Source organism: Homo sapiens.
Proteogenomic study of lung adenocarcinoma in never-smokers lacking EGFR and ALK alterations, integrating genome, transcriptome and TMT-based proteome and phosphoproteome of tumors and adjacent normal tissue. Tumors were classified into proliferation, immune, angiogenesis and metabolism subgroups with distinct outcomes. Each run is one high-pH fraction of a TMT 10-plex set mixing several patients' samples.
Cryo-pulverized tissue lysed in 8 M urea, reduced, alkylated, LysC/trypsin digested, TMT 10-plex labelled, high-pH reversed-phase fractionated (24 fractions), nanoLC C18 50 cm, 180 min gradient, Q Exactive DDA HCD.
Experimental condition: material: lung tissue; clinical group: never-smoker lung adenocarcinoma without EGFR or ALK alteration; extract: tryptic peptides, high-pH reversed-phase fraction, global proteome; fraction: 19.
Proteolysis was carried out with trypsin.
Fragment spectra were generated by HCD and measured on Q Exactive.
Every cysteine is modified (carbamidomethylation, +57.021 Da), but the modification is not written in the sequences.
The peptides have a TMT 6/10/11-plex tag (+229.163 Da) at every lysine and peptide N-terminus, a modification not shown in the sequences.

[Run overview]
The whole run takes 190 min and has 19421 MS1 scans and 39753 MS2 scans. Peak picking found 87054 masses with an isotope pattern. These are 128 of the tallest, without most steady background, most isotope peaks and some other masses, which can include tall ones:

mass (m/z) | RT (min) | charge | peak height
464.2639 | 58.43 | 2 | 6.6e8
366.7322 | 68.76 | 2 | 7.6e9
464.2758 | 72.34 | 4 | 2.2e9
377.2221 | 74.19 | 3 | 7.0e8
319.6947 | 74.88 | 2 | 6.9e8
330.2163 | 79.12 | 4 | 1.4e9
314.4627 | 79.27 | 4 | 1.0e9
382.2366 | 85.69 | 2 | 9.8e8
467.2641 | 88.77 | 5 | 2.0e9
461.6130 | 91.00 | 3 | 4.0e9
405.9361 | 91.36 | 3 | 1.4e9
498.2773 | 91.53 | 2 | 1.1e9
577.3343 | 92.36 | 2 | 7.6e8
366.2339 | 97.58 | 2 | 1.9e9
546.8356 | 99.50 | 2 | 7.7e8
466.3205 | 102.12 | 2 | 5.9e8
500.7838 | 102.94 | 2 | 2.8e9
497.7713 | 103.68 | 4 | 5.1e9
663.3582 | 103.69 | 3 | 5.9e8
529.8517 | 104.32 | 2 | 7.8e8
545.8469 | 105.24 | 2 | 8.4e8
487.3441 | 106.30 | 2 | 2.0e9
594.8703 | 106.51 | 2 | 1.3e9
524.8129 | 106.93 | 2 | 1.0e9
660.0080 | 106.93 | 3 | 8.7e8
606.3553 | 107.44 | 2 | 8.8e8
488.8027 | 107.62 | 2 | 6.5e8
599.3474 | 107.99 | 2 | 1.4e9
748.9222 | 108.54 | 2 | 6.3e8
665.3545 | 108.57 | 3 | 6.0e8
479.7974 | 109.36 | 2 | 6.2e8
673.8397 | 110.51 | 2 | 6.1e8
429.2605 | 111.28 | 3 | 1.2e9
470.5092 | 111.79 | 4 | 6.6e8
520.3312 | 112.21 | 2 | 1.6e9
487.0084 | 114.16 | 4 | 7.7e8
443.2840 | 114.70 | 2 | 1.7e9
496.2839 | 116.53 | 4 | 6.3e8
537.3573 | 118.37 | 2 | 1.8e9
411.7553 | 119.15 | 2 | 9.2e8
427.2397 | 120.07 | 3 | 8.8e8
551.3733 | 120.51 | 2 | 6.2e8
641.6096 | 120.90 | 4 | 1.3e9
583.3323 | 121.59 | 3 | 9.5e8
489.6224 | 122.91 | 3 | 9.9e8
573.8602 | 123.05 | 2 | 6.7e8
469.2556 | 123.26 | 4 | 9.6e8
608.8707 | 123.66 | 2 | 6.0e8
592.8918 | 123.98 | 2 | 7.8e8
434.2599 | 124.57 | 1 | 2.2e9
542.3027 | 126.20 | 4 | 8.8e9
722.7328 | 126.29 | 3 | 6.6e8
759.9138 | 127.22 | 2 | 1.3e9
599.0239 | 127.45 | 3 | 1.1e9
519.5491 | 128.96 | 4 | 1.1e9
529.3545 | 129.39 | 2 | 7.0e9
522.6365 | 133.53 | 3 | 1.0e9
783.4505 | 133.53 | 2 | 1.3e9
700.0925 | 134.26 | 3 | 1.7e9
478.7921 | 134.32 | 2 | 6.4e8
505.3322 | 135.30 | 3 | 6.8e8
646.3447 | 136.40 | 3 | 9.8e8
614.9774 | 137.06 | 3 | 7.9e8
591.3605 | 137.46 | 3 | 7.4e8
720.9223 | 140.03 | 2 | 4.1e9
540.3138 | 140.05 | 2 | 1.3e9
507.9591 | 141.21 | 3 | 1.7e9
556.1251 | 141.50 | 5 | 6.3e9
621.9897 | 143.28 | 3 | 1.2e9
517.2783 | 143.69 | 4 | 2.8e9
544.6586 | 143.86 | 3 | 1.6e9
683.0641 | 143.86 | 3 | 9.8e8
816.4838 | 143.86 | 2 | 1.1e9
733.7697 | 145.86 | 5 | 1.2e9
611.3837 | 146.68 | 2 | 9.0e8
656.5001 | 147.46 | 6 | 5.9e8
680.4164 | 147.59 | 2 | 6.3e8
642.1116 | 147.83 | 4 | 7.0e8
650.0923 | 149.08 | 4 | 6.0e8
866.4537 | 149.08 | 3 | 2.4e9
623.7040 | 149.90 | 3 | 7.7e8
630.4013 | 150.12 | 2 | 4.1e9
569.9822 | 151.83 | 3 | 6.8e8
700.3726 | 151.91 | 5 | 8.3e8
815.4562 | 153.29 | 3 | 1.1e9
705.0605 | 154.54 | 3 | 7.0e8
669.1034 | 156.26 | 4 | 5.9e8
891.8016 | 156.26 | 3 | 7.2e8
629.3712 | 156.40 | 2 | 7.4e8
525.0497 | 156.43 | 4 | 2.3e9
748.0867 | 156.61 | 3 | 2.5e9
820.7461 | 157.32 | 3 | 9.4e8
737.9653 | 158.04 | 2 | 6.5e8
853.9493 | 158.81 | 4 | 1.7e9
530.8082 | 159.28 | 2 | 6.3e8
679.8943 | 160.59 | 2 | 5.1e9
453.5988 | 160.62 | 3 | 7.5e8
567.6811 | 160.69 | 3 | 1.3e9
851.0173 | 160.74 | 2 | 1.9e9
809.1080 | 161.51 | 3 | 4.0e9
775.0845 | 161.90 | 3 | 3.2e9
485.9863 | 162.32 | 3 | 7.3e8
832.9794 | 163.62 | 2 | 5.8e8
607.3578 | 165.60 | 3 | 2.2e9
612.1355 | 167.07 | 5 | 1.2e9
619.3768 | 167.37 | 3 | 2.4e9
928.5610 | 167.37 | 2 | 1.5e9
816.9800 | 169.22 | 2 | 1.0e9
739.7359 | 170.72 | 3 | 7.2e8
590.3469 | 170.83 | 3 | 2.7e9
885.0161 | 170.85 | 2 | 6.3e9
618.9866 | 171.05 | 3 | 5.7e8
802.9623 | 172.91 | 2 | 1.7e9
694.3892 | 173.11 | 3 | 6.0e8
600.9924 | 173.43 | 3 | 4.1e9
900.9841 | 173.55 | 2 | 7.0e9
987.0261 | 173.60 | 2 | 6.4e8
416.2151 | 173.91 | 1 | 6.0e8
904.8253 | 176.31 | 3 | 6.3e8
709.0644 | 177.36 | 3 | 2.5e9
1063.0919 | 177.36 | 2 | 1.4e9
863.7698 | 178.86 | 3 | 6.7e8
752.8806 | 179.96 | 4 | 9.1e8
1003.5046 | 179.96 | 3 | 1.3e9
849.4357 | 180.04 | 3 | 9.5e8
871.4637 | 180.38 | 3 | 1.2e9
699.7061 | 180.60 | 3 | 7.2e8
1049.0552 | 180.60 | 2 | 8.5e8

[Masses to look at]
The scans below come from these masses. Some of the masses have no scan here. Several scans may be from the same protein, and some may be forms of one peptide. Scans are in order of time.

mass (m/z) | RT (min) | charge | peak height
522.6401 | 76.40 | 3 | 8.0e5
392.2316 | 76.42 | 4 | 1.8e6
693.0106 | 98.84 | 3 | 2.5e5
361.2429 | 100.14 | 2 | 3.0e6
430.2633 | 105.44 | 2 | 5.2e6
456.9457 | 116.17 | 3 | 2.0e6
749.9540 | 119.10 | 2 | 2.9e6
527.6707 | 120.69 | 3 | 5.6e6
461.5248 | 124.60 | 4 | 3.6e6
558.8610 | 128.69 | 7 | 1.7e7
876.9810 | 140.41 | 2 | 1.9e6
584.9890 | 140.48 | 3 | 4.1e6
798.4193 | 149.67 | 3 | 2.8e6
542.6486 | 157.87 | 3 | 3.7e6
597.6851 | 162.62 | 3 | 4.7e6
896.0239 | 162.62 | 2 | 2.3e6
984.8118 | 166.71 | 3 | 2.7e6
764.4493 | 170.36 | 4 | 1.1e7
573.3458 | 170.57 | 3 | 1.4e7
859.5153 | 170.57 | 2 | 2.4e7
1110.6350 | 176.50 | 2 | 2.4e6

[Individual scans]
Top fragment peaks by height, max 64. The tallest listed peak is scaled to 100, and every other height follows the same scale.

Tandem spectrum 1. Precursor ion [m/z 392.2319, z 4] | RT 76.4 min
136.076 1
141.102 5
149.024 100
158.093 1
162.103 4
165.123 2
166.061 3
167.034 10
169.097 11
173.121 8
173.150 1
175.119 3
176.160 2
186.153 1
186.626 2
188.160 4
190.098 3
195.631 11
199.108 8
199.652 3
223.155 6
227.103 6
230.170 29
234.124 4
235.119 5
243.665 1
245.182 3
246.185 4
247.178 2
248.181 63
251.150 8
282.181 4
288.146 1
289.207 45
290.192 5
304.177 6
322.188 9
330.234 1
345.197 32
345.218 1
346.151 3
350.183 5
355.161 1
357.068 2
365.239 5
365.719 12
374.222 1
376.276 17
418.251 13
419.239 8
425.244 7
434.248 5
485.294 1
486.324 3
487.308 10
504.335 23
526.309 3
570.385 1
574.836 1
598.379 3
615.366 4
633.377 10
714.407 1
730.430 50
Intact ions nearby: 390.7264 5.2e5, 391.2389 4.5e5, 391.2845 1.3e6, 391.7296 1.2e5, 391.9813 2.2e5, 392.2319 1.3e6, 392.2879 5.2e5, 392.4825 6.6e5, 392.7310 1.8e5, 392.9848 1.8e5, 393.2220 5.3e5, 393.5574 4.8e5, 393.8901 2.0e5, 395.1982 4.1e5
Assignment: TSPALHPEQK (99%)
From: Activating signal cointegrator 1 complex subunit 2 (ASCC2, Q9H1I8)
Fragment assignments: 376.276 is y1 +K, 504.335 is y2 +Q, 633.377 is y3 +E, 730.430 is y4 +P, 365.719 is y4²⁺, 434.248 is y5²⁺ +H, 526.309 is y7²⁺ +AL, 574.836 is y8²⁺ +P, 418.251 is b2 +TS, 486.324 is y2-H2O, 615.366 is y3-H2O, 425.244 is y5-H2O²⁺, 487.308 is a3, 282.181 is int. PAL, 322.188 is int. ALH, 355.161 is int. PEQ, 419.239 is int. PALH, 230.170 is cleaved tag

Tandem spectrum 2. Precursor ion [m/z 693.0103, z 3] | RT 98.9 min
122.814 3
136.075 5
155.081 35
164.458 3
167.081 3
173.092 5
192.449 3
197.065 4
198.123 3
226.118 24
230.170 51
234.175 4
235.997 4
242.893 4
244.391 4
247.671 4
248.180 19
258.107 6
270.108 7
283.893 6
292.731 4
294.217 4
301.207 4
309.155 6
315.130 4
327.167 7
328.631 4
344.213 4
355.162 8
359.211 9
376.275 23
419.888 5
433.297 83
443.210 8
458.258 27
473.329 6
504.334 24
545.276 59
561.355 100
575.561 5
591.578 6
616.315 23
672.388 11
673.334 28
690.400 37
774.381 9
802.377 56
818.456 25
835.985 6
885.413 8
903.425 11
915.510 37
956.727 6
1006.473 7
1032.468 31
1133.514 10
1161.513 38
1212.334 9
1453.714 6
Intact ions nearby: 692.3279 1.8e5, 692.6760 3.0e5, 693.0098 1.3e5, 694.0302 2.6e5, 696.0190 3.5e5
Assignment: EADAGETEEPGAEGAGK selected as M+1 (99%)
From: Apolipoprotein B receptor (APOBR, Q0VD83)
Fragment assignments: 376.275 is y1 +K, 433.297 is y2 +G, 504.334 is y3 +A, 561.355 is y4 +G, 690.400 is y5 +E, 818.456 is y7 +GA, 915.510 is y8 +P, 458.258 is y8²⁺, 359.211 is b1 +E, 545.276 is b3 +AD, 616.315 is b4 +A, 673.334 is b5 +G, 802.377 is b6 +E, 903.425 is b7 +T, 1032.468 is b8 +E, 1161.513 is b9 +E, 672.388 is y5-H2O, 885.413 is b7-H2O, 774.381 is a6, 1133.514 is a9, 155.081 is int. PG, 226.118 is int. PGA, 258.107 is int. ADA, 315.130 is int. ADAG, 355.162 is int. EPGA, 230.170 is cleaved tag

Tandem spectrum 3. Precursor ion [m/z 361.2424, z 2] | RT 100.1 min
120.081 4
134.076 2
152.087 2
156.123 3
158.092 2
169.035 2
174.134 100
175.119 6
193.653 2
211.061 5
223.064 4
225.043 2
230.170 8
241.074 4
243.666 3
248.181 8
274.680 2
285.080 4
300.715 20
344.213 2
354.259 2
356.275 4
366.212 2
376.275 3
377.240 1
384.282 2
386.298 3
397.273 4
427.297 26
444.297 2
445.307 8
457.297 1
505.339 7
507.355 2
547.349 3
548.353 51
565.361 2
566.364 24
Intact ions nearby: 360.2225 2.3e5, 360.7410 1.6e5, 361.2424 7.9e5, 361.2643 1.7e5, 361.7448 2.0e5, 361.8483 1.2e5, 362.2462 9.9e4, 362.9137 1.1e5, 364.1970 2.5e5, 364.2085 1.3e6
Assignment: no reliable match

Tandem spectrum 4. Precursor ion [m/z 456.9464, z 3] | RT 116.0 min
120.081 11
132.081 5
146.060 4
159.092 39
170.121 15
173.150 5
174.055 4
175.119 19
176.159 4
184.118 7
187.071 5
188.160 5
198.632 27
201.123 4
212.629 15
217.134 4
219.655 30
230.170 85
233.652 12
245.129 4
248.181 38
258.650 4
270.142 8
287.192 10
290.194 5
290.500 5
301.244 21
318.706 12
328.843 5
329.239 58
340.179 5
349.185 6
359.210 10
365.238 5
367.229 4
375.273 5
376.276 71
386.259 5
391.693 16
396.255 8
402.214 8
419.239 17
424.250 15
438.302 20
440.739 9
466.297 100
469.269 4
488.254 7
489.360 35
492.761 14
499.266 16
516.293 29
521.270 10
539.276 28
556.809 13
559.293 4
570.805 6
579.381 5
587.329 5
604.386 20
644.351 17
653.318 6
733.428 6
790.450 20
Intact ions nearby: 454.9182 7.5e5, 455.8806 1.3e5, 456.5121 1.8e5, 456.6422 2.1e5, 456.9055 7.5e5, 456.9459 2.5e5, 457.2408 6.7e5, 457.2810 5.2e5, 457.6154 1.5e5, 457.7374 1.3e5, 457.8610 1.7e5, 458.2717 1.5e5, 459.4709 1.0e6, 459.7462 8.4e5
Assignment: VHLGEDLK (99%)
From: Mitochondrial ubiquitin ligase activator of NFKB 1 (MUL1, Q969V5)
Fragment assignments: 376.276 is y1 +K, 489.360 is y2 +L, 604.386 is y3 +D, 733.428 is y4 +E, 790.450 is y5 +G, 329.239 is b1 +V, 466.297 is b2 +H, 233.652 is b2²⁺, 579.381 is b3 +L, 290.194 is b3²⁺, 318.706 is b4²⁺ +G, 440.739 is b6²⁺ +ED, 301.244 is a1, 438.302 is a2, 230.170 is cleaved tag
Likely interfering peptide: GHDWGAPPFR/3 at m/z 456.90, with 175.119 is y1, 419.239 is y3, 424.250 is b2, 516.293 is y4, 539.276 is b3, 587.329 is y5, 644.351 is y6

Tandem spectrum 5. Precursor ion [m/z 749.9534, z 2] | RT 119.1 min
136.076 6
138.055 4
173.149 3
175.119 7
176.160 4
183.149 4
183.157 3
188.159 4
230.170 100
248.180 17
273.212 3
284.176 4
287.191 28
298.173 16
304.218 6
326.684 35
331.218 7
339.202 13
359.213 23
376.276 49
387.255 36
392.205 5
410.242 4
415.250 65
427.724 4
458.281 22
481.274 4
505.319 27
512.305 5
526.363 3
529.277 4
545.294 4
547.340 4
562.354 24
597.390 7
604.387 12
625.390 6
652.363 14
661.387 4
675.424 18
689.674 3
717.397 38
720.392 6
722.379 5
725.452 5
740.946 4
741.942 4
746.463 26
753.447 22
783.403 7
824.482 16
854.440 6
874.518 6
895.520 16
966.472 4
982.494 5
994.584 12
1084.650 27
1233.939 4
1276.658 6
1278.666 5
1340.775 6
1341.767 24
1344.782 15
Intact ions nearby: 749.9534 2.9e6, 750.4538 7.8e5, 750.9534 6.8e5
Assignment: GQPLQAAVEK (99%)
From: Glutamate-rich protein 5 (ERICH5, Q6P6B1)
Fragment assignments: 376.276 is y1 +K, 505.319 is y2 +E, 604.387 is y3 +V, 675.424 is y4 +A, 746.463 is y5 +A, 874.518 is y6 +Q, 1084.650 is y8 +PL, 287.191 is b1 +G, 415.250 is b2 +Q, 512.305 is b3 +P, 625.390 is b4 +L, 753.447 is b5 +Q, 824.482 is b6 +A, 895.520 is b7 +A, 994.584 is b8 +V, 387.255 is a2, 597.390 is a4, 725.452 is a5, 740.946 is p-H2O²⁺, 339.202 is int. QPL, 410.242 is int. PLQA, 481.274 is int. PLQAA, 230.170 is cleaved tag

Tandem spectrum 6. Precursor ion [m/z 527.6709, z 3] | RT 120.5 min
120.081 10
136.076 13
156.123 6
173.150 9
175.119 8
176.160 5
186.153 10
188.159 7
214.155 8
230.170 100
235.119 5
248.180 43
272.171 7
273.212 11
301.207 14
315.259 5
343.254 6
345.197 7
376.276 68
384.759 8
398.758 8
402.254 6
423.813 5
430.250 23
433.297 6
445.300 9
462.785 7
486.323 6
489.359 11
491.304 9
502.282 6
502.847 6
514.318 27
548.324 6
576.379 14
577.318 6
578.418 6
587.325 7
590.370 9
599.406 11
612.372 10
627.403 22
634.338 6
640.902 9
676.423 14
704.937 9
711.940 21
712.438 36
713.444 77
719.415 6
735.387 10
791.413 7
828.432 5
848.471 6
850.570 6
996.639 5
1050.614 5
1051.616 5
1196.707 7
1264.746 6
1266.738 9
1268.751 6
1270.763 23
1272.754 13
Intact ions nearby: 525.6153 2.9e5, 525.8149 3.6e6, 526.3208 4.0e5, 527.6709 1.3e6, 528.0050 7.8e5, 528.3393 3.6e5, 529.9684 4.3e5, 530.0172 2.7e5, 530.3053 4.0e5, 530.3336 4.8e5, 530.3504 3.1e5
Assignment: AEFGTLKK (99%)
From: THO complex subunit 4 (ALYREF, Q86V81)
Fragment assignments: 376.276 is y1 +K, 423.813 is y3²⁺ +LK, 502.847 is y5²⁺ +GT, 576.379 is y6²⁺ +F, 640.902 is y7²⁺ +E, 301.207 is b1 +A, 430.250 is b2 +E, 577.318 is b3 +F, 634.338 is b4 +G, 735.387 is b5 +T, 848.471 is b6 +L, 273.212 is a1, 402.254 is a2, 120.081 is imm F, 230.170 is cleaved tag

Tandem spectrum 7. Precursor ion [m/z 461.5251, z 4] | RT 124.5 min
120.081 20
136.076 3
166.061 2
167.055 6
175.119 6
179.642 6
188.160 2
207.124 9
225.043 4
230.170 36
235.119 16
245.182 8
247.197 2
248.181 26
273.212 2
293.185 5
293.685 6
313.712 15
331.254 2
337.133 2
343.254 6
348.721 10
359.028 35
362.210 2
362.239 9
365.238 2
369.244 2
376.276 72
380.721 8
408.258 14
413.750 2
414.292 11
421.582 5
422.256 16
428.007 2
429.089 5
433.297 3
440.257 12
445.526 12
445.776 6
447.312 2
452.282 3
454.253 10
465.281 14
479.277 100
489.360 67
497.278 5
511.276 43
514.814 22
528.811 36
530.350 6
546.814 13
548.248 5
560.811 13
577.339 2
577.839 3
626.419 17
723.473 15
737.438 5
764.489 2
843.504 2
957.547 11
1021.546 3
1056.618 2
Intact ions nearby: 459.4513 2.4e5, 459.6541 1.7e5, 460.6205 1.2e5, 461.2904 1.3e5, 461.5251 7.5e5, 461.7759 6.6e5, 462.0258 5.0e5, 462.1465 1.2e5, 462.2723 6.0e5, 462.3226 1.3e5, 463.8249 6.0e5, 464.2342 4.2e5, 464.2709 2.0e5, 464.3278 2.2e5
Assignment: RM(ox)LNFNVPHIK (99%)
From: Sec1 family domain-containing protein 1 (SCFD1, Q8WVM8)
Fragment assignments: 376.276 is y1 +K, 489.360 is y2 +I, 245.182 is y2²⁺, 626.419 is y3 +H, 313.712 is y3²⁺, 723.473 is y4 +P, 362.239 is y4²⁺, 380.721 is b4²⁺, 454.253 is b5²⁺ +F, 1021.546 is b6 +N, 511.276 is b6²⁺, 560.811 is b7²⁺ +V, 843.504 is b5-CH4SO, 957.547 is b6-CH4SO, 1056.618 is b7-CH4SO, 445.526 is p-CH4SO⁴⁺, 120.081 is imm F, 230.170 is cleaved tag, 445.776 is p-CH4SO⁴⁺ 13C

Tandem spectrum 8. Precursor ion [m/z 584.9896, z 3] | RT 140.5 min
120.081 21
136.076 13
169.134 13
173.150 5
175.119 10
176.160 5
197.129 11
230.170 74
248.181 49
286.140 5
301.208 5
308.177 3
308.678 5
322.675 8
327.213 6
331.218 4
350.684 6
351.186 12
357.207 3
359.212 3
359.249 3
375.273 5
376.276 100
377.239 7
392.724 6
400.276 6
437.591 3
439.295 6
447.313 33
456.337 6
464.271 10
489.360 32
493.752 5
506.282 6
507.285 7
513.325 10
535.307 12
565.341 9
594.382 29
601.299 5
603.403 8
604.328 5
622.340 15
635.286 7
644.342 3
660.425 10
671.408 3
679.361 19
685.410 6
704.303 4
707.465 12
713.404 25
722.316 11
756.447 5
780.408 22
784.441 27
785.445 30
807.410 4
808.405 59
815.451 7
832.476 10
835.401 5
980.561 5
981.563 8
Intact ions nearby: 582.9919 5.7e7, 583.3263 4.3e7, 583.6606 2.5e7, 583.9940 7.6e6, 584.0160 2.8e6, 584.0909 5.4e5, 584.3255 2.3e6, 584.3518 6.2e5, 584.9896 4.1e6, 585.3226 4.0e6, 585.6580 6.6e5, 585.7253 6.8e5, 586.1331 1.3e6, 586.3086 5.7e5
Assignment: FSASGELGN(deam)GNIK (95%)
From: Proliferating cell nuclear antigen (PCNA, P12004)
Fragment assignments: 376.276 is y1 +K, 489.360 is y2 +I, 603.403 is y3 +N, 660.425 is y4 +G, 832.476 is y6 +GN(deam), 377.239 is b1 +F, 464.271 is b2 +S, 535.307 is b3 +A, 622.340 is b4 +S, 679.361 is b5 +G, 808.405 is b6 +E, 359.249 is y1-NH3, 815.451 is y6-NH3, 604.328 is b4-H2O, 780.408 is a6, 286.140 is int. LGN(deam), 120.081 is imm F, 230.170 is cleaved tag

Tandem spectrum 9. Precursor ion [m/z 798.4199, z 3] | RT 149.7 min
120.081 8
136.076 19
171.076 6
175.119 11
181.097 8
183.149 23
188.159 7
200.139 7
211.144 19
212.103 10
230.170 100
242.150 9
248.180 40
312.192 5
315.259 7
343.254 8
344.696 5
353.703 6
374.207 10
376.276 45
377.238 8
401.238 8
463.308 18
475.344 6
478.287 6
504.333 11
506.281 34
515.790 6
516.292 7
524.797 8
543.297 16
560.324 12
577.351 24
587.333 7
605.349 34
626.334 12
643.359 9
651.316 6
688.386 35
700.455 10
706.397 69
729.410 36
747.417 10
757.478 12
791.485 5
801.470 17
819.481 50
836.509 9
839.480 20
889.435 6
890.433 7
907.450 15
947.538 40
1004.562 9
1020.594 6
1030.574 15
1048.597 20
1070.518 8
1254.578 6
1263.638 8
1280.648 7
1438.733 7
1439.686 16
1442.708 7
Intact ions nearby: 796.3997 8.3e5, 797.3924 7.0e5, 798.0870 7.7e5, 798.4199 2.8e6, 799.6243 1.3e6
Assignment: FEVTLQTPLYCSM(ox)NSK selected as M+1 (80%) or FEVTLQTP(ox)LYCSMNSK selected as M+1 (10%)
Positional isomers that this scan does not fully resolve.
From: CD109 antigen (CD109, Q6YHK3)
Fragment assignments (top candidate): 376.276 is y1 +K, 463.308 is y2 +S, 577.351 is y3 +N, 377.238 is b1 +F, 506.281 is b2 +E, 605.349 is b3 +V, 706.397 is b4 +T, 819.481 is b5 +L, 947.538 is b6 +Q, 1048.597 is b7 +T, 560.324 is y3-NH3, 747.417 is y5-CH4SO, 907.450 is y6-CH4SO, 1070.518 is y7-CH4SO, 1280.648 is y9-CH4SO, 587.333 is b3-H2O, 688.386 is b4-H2O, 801.470 is b5-H2O, 1030.574 is b7-H2O, 478.287 is a2, 791.485 is a5, 1020.594 is a7, 183.149 is int. PL-CO, 211.144 is int. PL, 242.150 is int. LQ, 312.192 is int. TPL, 374.207 is int. PLY, 120.081 is imm F, 136.076 is imm Y, 230.170 is cleaved tag

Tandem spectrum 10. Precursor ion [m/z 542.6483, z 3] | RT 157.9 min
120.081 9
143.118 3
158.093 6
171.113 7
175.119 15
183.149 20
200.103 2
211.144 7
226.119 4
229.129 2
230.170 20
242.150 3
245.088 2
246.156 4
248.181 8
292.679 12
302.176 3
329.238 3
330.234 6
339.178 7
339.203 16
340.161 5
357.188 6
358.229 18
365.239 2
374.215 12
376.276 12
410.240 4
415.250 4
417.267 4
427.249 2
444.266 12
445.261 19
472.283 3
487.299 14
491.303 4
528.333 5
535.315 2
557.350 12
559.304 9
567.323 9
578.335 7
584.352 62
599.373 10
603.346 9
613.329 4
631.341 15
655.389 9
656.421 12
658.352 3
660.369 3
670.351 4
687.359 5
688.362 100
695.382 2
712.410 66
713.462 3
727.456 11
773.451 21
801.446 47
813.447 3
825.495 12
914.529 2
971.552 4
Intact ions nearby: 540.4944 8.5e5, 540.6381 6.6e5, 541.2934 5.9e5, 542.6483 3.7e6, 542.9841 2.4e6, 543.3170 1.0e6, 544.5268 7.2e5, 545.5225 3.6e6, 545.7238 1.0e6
Assignment: QSWGLLGAPIQAR (99%)
From: Coiled-coil domain-containing protein 22 (CCDC22, O60826)
Fragment assignments: 175.119 is y1 +R, 246.156 is y2 +A, 374.215 is y3 +Q, 487.299 is y4 +I, 584.352 is y5 +P, 292.679 is y5²⁺, 655.389 is y6 +A, 712.410 is y7 +G, 825.495 is y8 +L, 358.229 is b1 +Q, 445.261 is b2 +S, 631.341 is b3 +W, 688.362 is b4 +G, 801.446 is b5 +L, 914.529 is b6 +L, 971.552 is b7 +G, 158.093 is y1-NH3, 229.129 is y2-NH3, 357.188 is y3-NH3, 567.323 is y5-NH3, 695.382 is y7-NH3, 427.249 is b2-H2O, 613.329 is b3-H2O, 670.351 is b4-H2O, 330.234 is a1, 417.267 is a2, 603.346 is a3, 660.369 is a4, 773.451 is a5, 143.118 is int. GL-CO, 171.113 is int. GL, 183.149 is int. PI-CO, 200.103 is int. QA, 211.144 is int. PI, 226.119 is int. GAP, 242.150 is int. IQ, 339.203 is int. PIQ, 410.240 is int. APIQ, 230.170 is cleaved tag

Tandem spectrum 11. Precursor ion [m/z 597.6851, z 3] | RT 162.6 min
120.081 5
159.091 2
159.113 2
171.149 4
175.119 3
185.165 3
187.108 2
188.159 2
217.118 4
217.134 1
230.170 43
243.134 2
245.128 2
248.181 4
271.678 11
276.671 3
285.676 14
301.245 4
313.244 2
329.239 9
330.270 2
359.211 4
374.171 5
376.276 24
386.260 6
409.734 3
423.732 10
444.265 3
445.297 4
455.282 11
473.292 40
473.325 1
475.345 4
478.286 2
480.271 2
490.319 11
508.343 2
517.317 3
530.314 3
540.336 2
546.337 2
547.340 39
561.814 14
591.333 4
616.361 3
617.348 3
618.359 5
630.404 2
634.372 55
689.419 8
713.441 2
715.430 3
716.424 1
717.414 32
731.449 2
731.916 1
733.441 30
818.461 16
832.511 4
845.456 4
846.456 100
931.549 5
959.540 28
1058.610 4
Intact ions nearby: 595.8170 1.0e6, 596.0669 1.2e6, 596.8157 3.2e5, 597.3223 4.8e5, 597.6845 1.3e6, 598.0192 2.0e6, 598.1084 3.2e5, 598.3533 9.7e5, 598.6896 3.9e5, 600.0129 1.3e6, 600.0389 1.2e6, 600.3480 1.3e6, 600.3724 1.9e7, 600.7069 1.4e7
Assignment: VGSPFELVVSGNK (99%)
From: CD109 antigen (CD109, Q6YHK3)
Fragment assignments: 376.276 is y1 +K, 490.319 is y2 +N, 547.340 is y3 +G, 634.372 is y4 +S, 733.441 is y5 +V, 832.511 is y6 +V, 731.916 is y12²⁺, 329.239 is b1 +V, 386.260 is b2 +G, 473.292 is b3 +S, 717.414 is b5 +PF, 846.456 is b6 +E, 959.540 is b7 +L, 1058.610 is b8 +V, 530.314 is y3-NH3, 616.361 is y4-H2O, 617.348 is y4-NH3, 715.430 is y5-H2O, 455.282 is b3-H2O, 301.245 is a1, 445.297 is a3, 689.419 is a5, 818.461 is a6, 931.549 is a7, 159.113 is int. VS-CO, 187.108 is int. VS, 217.134 is int. PF-CO, 243.134 is int. EL, 245.128 is int. PF, 374.171 is int. PFE, 120.081 is imm F, 230.170 is cleaved tag

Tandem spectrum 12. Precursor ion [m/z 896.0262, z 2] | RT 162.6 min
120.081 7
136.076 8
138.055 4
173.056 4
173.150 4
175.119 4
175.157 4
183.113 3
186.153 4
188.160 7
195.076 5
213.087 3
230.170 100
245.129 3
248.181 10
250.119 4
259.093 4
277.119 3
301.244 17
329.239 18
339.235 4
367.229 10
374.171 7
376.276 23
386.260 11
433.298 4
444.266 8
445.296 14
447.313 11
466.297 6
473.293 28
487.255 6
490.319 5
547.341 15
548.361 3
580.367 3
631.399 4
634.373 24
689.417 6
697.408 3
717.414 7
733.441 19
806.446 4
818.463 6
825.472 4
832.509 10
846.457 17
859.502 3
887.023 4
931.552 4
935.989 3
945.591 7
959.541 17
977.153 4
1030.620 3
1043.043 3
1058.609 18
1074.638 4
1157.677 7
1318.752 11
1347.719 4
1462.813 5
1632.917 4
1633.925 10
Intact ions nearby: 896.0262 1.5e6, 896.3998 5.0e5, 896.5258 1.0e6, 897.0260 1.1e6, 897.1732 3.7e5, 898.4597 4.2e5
Same neutral mass as scan 11, in a different charge state and at about the same time. Shared peaks include scan 11's b7, b8, y1, y2, y3, y4, y5 and y6.
Assignment: VGSPFELVVSGNK (99%)
From: CD109 antigen (CD109, Q6YHK3)
Fragment assignments: 376.276 is y1 +K, 490.319 is y2 +N, 547.341 is y3 +G, 634.373 is y4 +S, 733.441 is y5 +V, 832.509 is y6 +V, 945.591 is y7 +L, 1074.638 is y8 +E, 1318.752 is y10 +PF, 1462.813 is y12 +GS, 329.239 is b1 +V, 386.260 is b2 +G, 473.293 is b3 +S, 717.414 is b5 +PF, 846.457 is b6 +E, 959.541 is b7 +L, 1058.609 is b8 +V, 1157.677 is b9 +V, 301.244 is a1, 445.296 is a3, 689.417 is a5, 818.463 is a6, 931.552 is a7, 1030.620 is a8, 887.023 is p-H2O²⁺, 245.129 is int. PF, 277.119 is int. FE, 374.171 is int. PFE, 487.255 is int. PFEL, 120.081 is imm F, 230.170 is cleaved tag

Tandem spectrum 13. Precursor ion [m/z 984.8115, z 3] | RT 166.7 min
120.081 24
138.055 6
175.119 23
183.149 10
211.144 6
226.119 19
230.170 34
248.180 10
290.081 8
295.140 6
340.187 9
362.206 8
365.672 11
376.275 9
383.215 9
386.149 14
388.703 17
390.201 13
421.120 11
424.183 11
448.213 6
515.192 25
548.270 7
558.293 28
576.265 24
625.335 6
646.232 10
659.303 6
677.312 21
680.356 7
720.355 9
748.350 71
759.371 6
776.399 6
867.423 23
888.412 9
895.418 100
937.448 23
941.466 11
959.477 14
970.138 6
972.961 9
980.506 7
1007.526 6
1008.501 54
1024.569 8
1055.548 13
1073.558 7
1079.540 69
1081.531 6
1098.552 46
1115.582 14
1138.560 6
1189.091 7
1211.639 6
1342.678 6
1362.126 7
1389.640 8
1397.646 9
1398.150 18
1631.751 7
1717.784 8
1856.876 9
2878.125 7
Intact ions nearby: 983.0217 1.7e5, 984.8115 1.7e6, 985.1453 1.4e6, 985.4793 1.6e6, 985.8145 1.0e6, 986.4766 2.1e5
Assignment: CGETAFIAPQCEMIPIEWVCRR (99%)
From: Bifunctional phosphoribosylaminoimidazole carboxylase/phosphoribosylaminoimidazole succinocarboxamide synthetase (PAICS, P22234)
Fragment assignments: 175.119 is y1 +R, 776.399 is y5, 388.703 is y5²⁺, 1115.582 is y8 +PIE, 558.293 is y8²⁺, 680.356 is y10²⁺ +MI, 937.448 is y14²⁺, 972.961 is y15²⁺ +A, 1138.560 is y18²⁺ +AFI, 1189.091 is y19²⁺ +T, 390.201 is b1 +C, 576.265 is b3 +GE, 677.312 is b4 +T, 748.350 is b5 +A, 895.418 is b6 +F, 1008.501 is b7 +I, 1079.540 is b8 +A, 759.371 is y5-NH3, 888.412 is y6-NH3, 1098.552 is y8-NH3, 1211.639 is y9-NH3, 1342.678 is y10-NH3, 1631.751 is y12-NH3, 1856.876 is y14-NH3, 659.303 is b4-H2O, 362.206 is a1, 548.270 is a3, 720.355 is a5, 867.423 is a6, 980.506 is a7, 183.149 is int. IP-CO, 211.144 is int. IP, 226.119 is int. PQ, 290.081 is int. CE, 340.187 is int. PIE, 386.149 is int. PQC, 421.120 is int. CEM, 515.192 is int. PQCE, 625.335 is int. PIEWV, 646.232 is int. PQCEM, 120.081 is imm F, 230.170 is cleaved tag

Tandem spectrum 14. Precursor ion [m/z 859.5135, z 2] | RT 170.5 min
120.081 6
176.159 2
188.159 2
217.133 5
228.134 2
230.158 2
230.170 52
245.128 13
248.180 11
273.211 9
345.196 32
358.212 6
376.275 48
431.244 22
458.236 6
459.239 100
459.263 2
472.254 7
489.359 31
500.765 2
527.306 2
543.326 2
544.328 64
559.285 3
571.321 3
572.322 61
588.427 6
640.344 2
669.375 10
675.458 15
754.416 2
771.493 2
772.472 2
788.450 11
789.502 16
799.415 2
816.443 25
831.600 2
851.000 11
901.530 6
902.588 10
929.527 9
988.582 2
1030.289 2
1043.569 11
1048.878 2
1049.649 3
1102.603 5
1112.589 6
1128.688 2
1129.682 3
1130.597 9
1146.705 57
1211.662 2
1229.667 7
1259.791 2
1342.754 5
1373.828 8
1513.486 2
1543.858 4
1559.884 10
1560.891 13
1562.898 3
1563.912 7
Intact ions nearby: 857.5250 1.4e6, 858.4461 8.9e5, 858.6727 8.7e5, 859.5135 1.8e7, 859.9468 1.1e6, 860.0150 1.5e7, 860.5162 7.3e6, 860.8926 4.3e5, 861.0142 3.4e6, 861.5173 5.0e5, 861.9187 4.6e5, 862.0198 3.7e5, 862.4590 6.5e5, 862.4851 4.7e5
Assignment: DNLPFLNSVLK (99%)
From: Inositol polyphosphate 4-phosphatase type II (INPP4B, O15327)
Fragment assignments: 376.275 is y1 +K, 489.359 is y2 +L, 588.427 is y3 +V, 675.458 is y4 +S, 789.502 is y5 +N, 902.588 is y6 +L, 1049.649 is y7 +F, 1146.705 is y8 +P, 1259.791 is y9 +L, 1373.828 is y10 +N, 345.196 is b1 +D, 459.239 is b2 +N, 572.322 is b3 +L, 669.375 is b4 +P, 816.443 is b5 +F, 929.527 is b6 +L, 1043.569 is b7 +N, 1130.597 is b8 +S, 1229.667 is b9 +V, 1342.754 is b10 +L, 771.493 is y5-H2O, 772.472 is y5-NH3, 1128.688 is y8-H2O, 1129.682 is y8-NH3, 799.415 is b5-NH3, 1112.589 is b8-H2O, 1211.662 is b9-H2O, 431.244 is a2, 544.328 is a3, 788.450 is a5, 901.530 is a6, 1102.603 is a8, 851.000 is p-NH3²⁺, 217.133 is int. PF-CO, 228.134 is int. NL, 245.128 is int. PF, 358.212 is int. LPF, 472.254 is int. NLPF, 559.285 is int. PFLNS, 120.081 is imm F, 230.170 is cleaved tag

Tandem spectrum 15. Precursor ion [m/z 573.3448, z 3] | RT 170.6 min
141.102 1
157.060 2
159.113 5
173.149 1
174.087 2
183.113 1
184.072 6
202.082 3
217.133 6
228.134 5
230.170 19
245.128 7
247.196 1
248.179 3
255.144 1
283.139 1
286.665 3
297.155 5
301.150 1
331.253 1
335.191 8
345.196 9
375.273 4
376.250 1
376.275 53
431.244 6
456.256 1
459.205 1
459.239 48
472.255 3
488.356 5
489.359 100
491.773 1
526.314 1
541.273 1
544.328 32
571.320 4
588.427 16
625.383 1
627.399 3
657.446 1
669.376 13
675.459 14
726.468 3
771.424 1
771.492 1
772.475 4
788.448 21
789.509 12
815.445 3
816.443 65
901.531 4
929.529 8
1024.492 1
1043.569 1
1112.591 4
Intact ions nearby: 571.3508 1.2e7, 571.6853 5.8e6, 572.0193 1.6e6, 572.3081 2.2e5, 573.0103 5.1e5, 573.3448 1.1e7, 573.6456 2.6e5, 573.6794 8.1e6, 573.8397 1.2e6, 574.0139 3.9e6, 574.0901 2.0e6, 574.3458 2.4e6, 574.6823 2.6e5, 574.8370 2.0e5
The same neutral mass as scan 14, in a different charge state and at about the same time. Recurring here: scan 14's b5, b6, b7, y1, y2, y3, y4 and y5.
Assignment: DNLPFLNSVLK (99%)
From: Inositol polyphosphate 4-phosphatase type II (INPP4B, O15327)
Fragment assignments: 376.275 is y1 +K, 489.359 is y2 +L, 588.427 is y3 +V, 675.459 is y4 +S, 789.509 is y5 +N, 345.196 is b1 +D, 459.239 is b2 +N, 669.376 is b4 +LP, 816.443 is b5 +F, 929.529 is b6 +L, 1043.569 is b7 +N, 657.446 is y4-H2O, 771.492 is y5-H2O, 772.475 is y5-NH3, 1112.591 is b8-H2O, 431.244 is a2, 544.328 is a3, 788.448 is a5, 901.531 is a6, 174.087 is int. NS-CO, 184.072 is int. NS-H2O, 202.082 is int. NS, 217.133 is int. PF-CO, 228.134 is int. NL, 245.128 is int. PF, 283.139 is int. NSV-H2O, 301.150 is int. NSV, 472.255 is int. NLPF, 230.170 is cleaved tag

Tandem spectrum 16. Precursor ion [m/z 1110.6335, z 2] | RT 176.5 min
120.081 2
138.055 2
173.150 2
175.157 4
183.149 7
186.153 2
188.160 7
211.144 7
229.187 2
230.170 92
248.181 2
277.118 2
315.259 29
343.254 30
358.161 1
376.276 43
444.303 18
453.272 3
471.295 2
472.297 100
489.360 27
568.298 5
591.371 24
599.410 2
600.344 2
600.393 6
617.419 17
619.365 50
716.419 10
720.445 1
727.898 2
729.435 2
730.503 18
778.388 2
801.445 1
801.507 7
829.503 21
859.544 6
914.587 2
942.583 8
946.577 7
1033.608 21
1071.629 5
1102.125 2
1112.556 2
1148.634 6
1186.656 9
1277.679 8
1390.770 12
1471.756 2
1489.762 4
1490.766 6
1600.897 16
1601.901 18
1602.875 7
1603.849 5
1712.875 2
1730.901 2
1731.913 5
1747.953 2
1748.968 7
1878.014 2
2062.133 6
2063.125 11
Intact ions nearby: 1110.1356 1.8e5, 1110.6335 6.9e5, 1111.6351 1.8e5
Assignment: IEFPILEDSSELQLK selected as M+1 (99%)
From: CD109 antigen (CD109, Q6YHK3)
Fragment assignments: 376.276 is y1 +K, 489.360 is y2 +L, 617.419 is y3 +Q, 730.503 is y4 +L, 859.544 is y5 +E, 946.577 is y6 +S, 1033.608 is y7 +S, 1148.634 is y8 +D, 1277.679 is y9 +E, 1390.770 is y10 +L, 1600.897 is y12 +PI, 1747.953 is y13 +F, 343.254 is b1 +I, 472.297 is b2 +E, 619.365 is b3 +F, 716.419 is b4 +P, 829.503 is b5 +I, 942.583 is b6 +L, 1071.629 is b7 +E, 1186.656 is b8 +D, 1489.762 is b11 +SSE, 1730.901 is b13 +LQ, 599.410 is y3-H2O, 600.393 is y3-NH3, 1471.756 is b11-H2O, 315.259 is a1, 444.303 is a2, 591.371 is a3, 801.507 is a5, 914.587 is a6, 183.149 is int. PI-CO, 211.144 is int. PI, 277.118 is int. EF, 358.161 is int. LED, 453.272 is int. PILE, 471.295 is int. FPIL, 568.298 is int. PILED, 120.081 is imm F, 230.170 is cleaved tag, 1490.766 is b11 13C, 1601.901 is y12 13C, 1731.913 is b13 13C, 1748.968 is y13 13C

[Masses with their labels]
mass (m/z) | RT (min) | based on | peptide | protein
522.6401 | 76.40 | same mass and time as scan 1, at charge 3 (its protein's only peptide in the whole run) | TSPALHPEQK | ASCC2 (rests on one peptide)
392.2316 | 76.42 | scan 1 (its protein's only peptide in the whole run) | TSPALHPEQK | ASCC2 (rests on one peptide)
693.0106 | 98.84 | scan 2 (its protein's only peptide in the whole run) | EADAGETEEPGAEGAGK selected as M+1 | APOBR (rests on one peptide)
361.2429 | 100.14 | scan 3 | unknown | -
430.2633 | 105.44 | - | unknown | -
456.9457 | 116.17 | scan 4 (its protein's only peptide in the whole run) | VHLGEDLK | MUL1 (rests on one peptide)
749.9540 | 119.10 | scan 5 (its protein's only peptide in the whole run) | GQPLQAAVEK | ERICH5 (rests on one peptide)
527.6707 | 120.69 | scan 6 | AEFGTLKK | ALYREF
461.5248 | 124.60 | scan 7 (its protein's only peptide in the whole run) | RM(ox)LNFNVPHIK | SCFD1 (rests on one peptide)
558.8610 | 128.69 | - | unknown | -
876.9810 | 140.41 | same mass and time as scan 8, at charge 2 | FSASGELGN(deam)GNIK | PCNA
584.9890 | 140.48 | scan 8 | FSASGELGN(deam)GNIK | PCNA
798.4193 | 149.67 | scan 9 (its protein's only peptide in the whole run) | FEVTLQTPLYCSM(ox)NSK selected as M+1 (site uncertain) | CD109 (rests on one peptide)
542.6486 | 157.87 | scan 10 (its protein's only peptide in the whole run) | QSWGLLGAPIQAR | CCDC22 (rests on one peptide)
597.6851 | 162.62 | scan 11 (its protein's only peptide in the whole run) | VGSPFELVVSGNK | CD109 (rests on one peptide)
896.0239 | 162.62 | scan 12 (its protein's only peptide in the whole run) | VGSPFELVVSGNK | CD109 (rests on one peptide)
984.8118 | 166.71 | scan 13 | CGETAFIAPQCEMIPIEWVCRR | PAICS
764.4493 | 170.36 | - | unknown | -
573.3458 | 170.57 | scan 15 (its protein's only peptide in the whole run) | DNLPFLNSVLK | INPP4B (rests on one peptide)
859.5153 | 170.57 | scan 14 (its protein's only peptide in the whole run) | DNLPFLNSVLK | INPP4B (rests on one peptide)
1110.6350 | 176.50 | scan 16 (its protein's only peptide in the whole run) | IEFPILEDSSELQLK selected as M+1 | CD109 (rests on one peptide)

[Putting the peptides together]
- Scans 9, 11, 12 and 16: 3 peptides of CD109 antigen (CD109, Q6YHK3). These scans cover residues 229-244, 430-444 and 479-491 of its 1445 residues.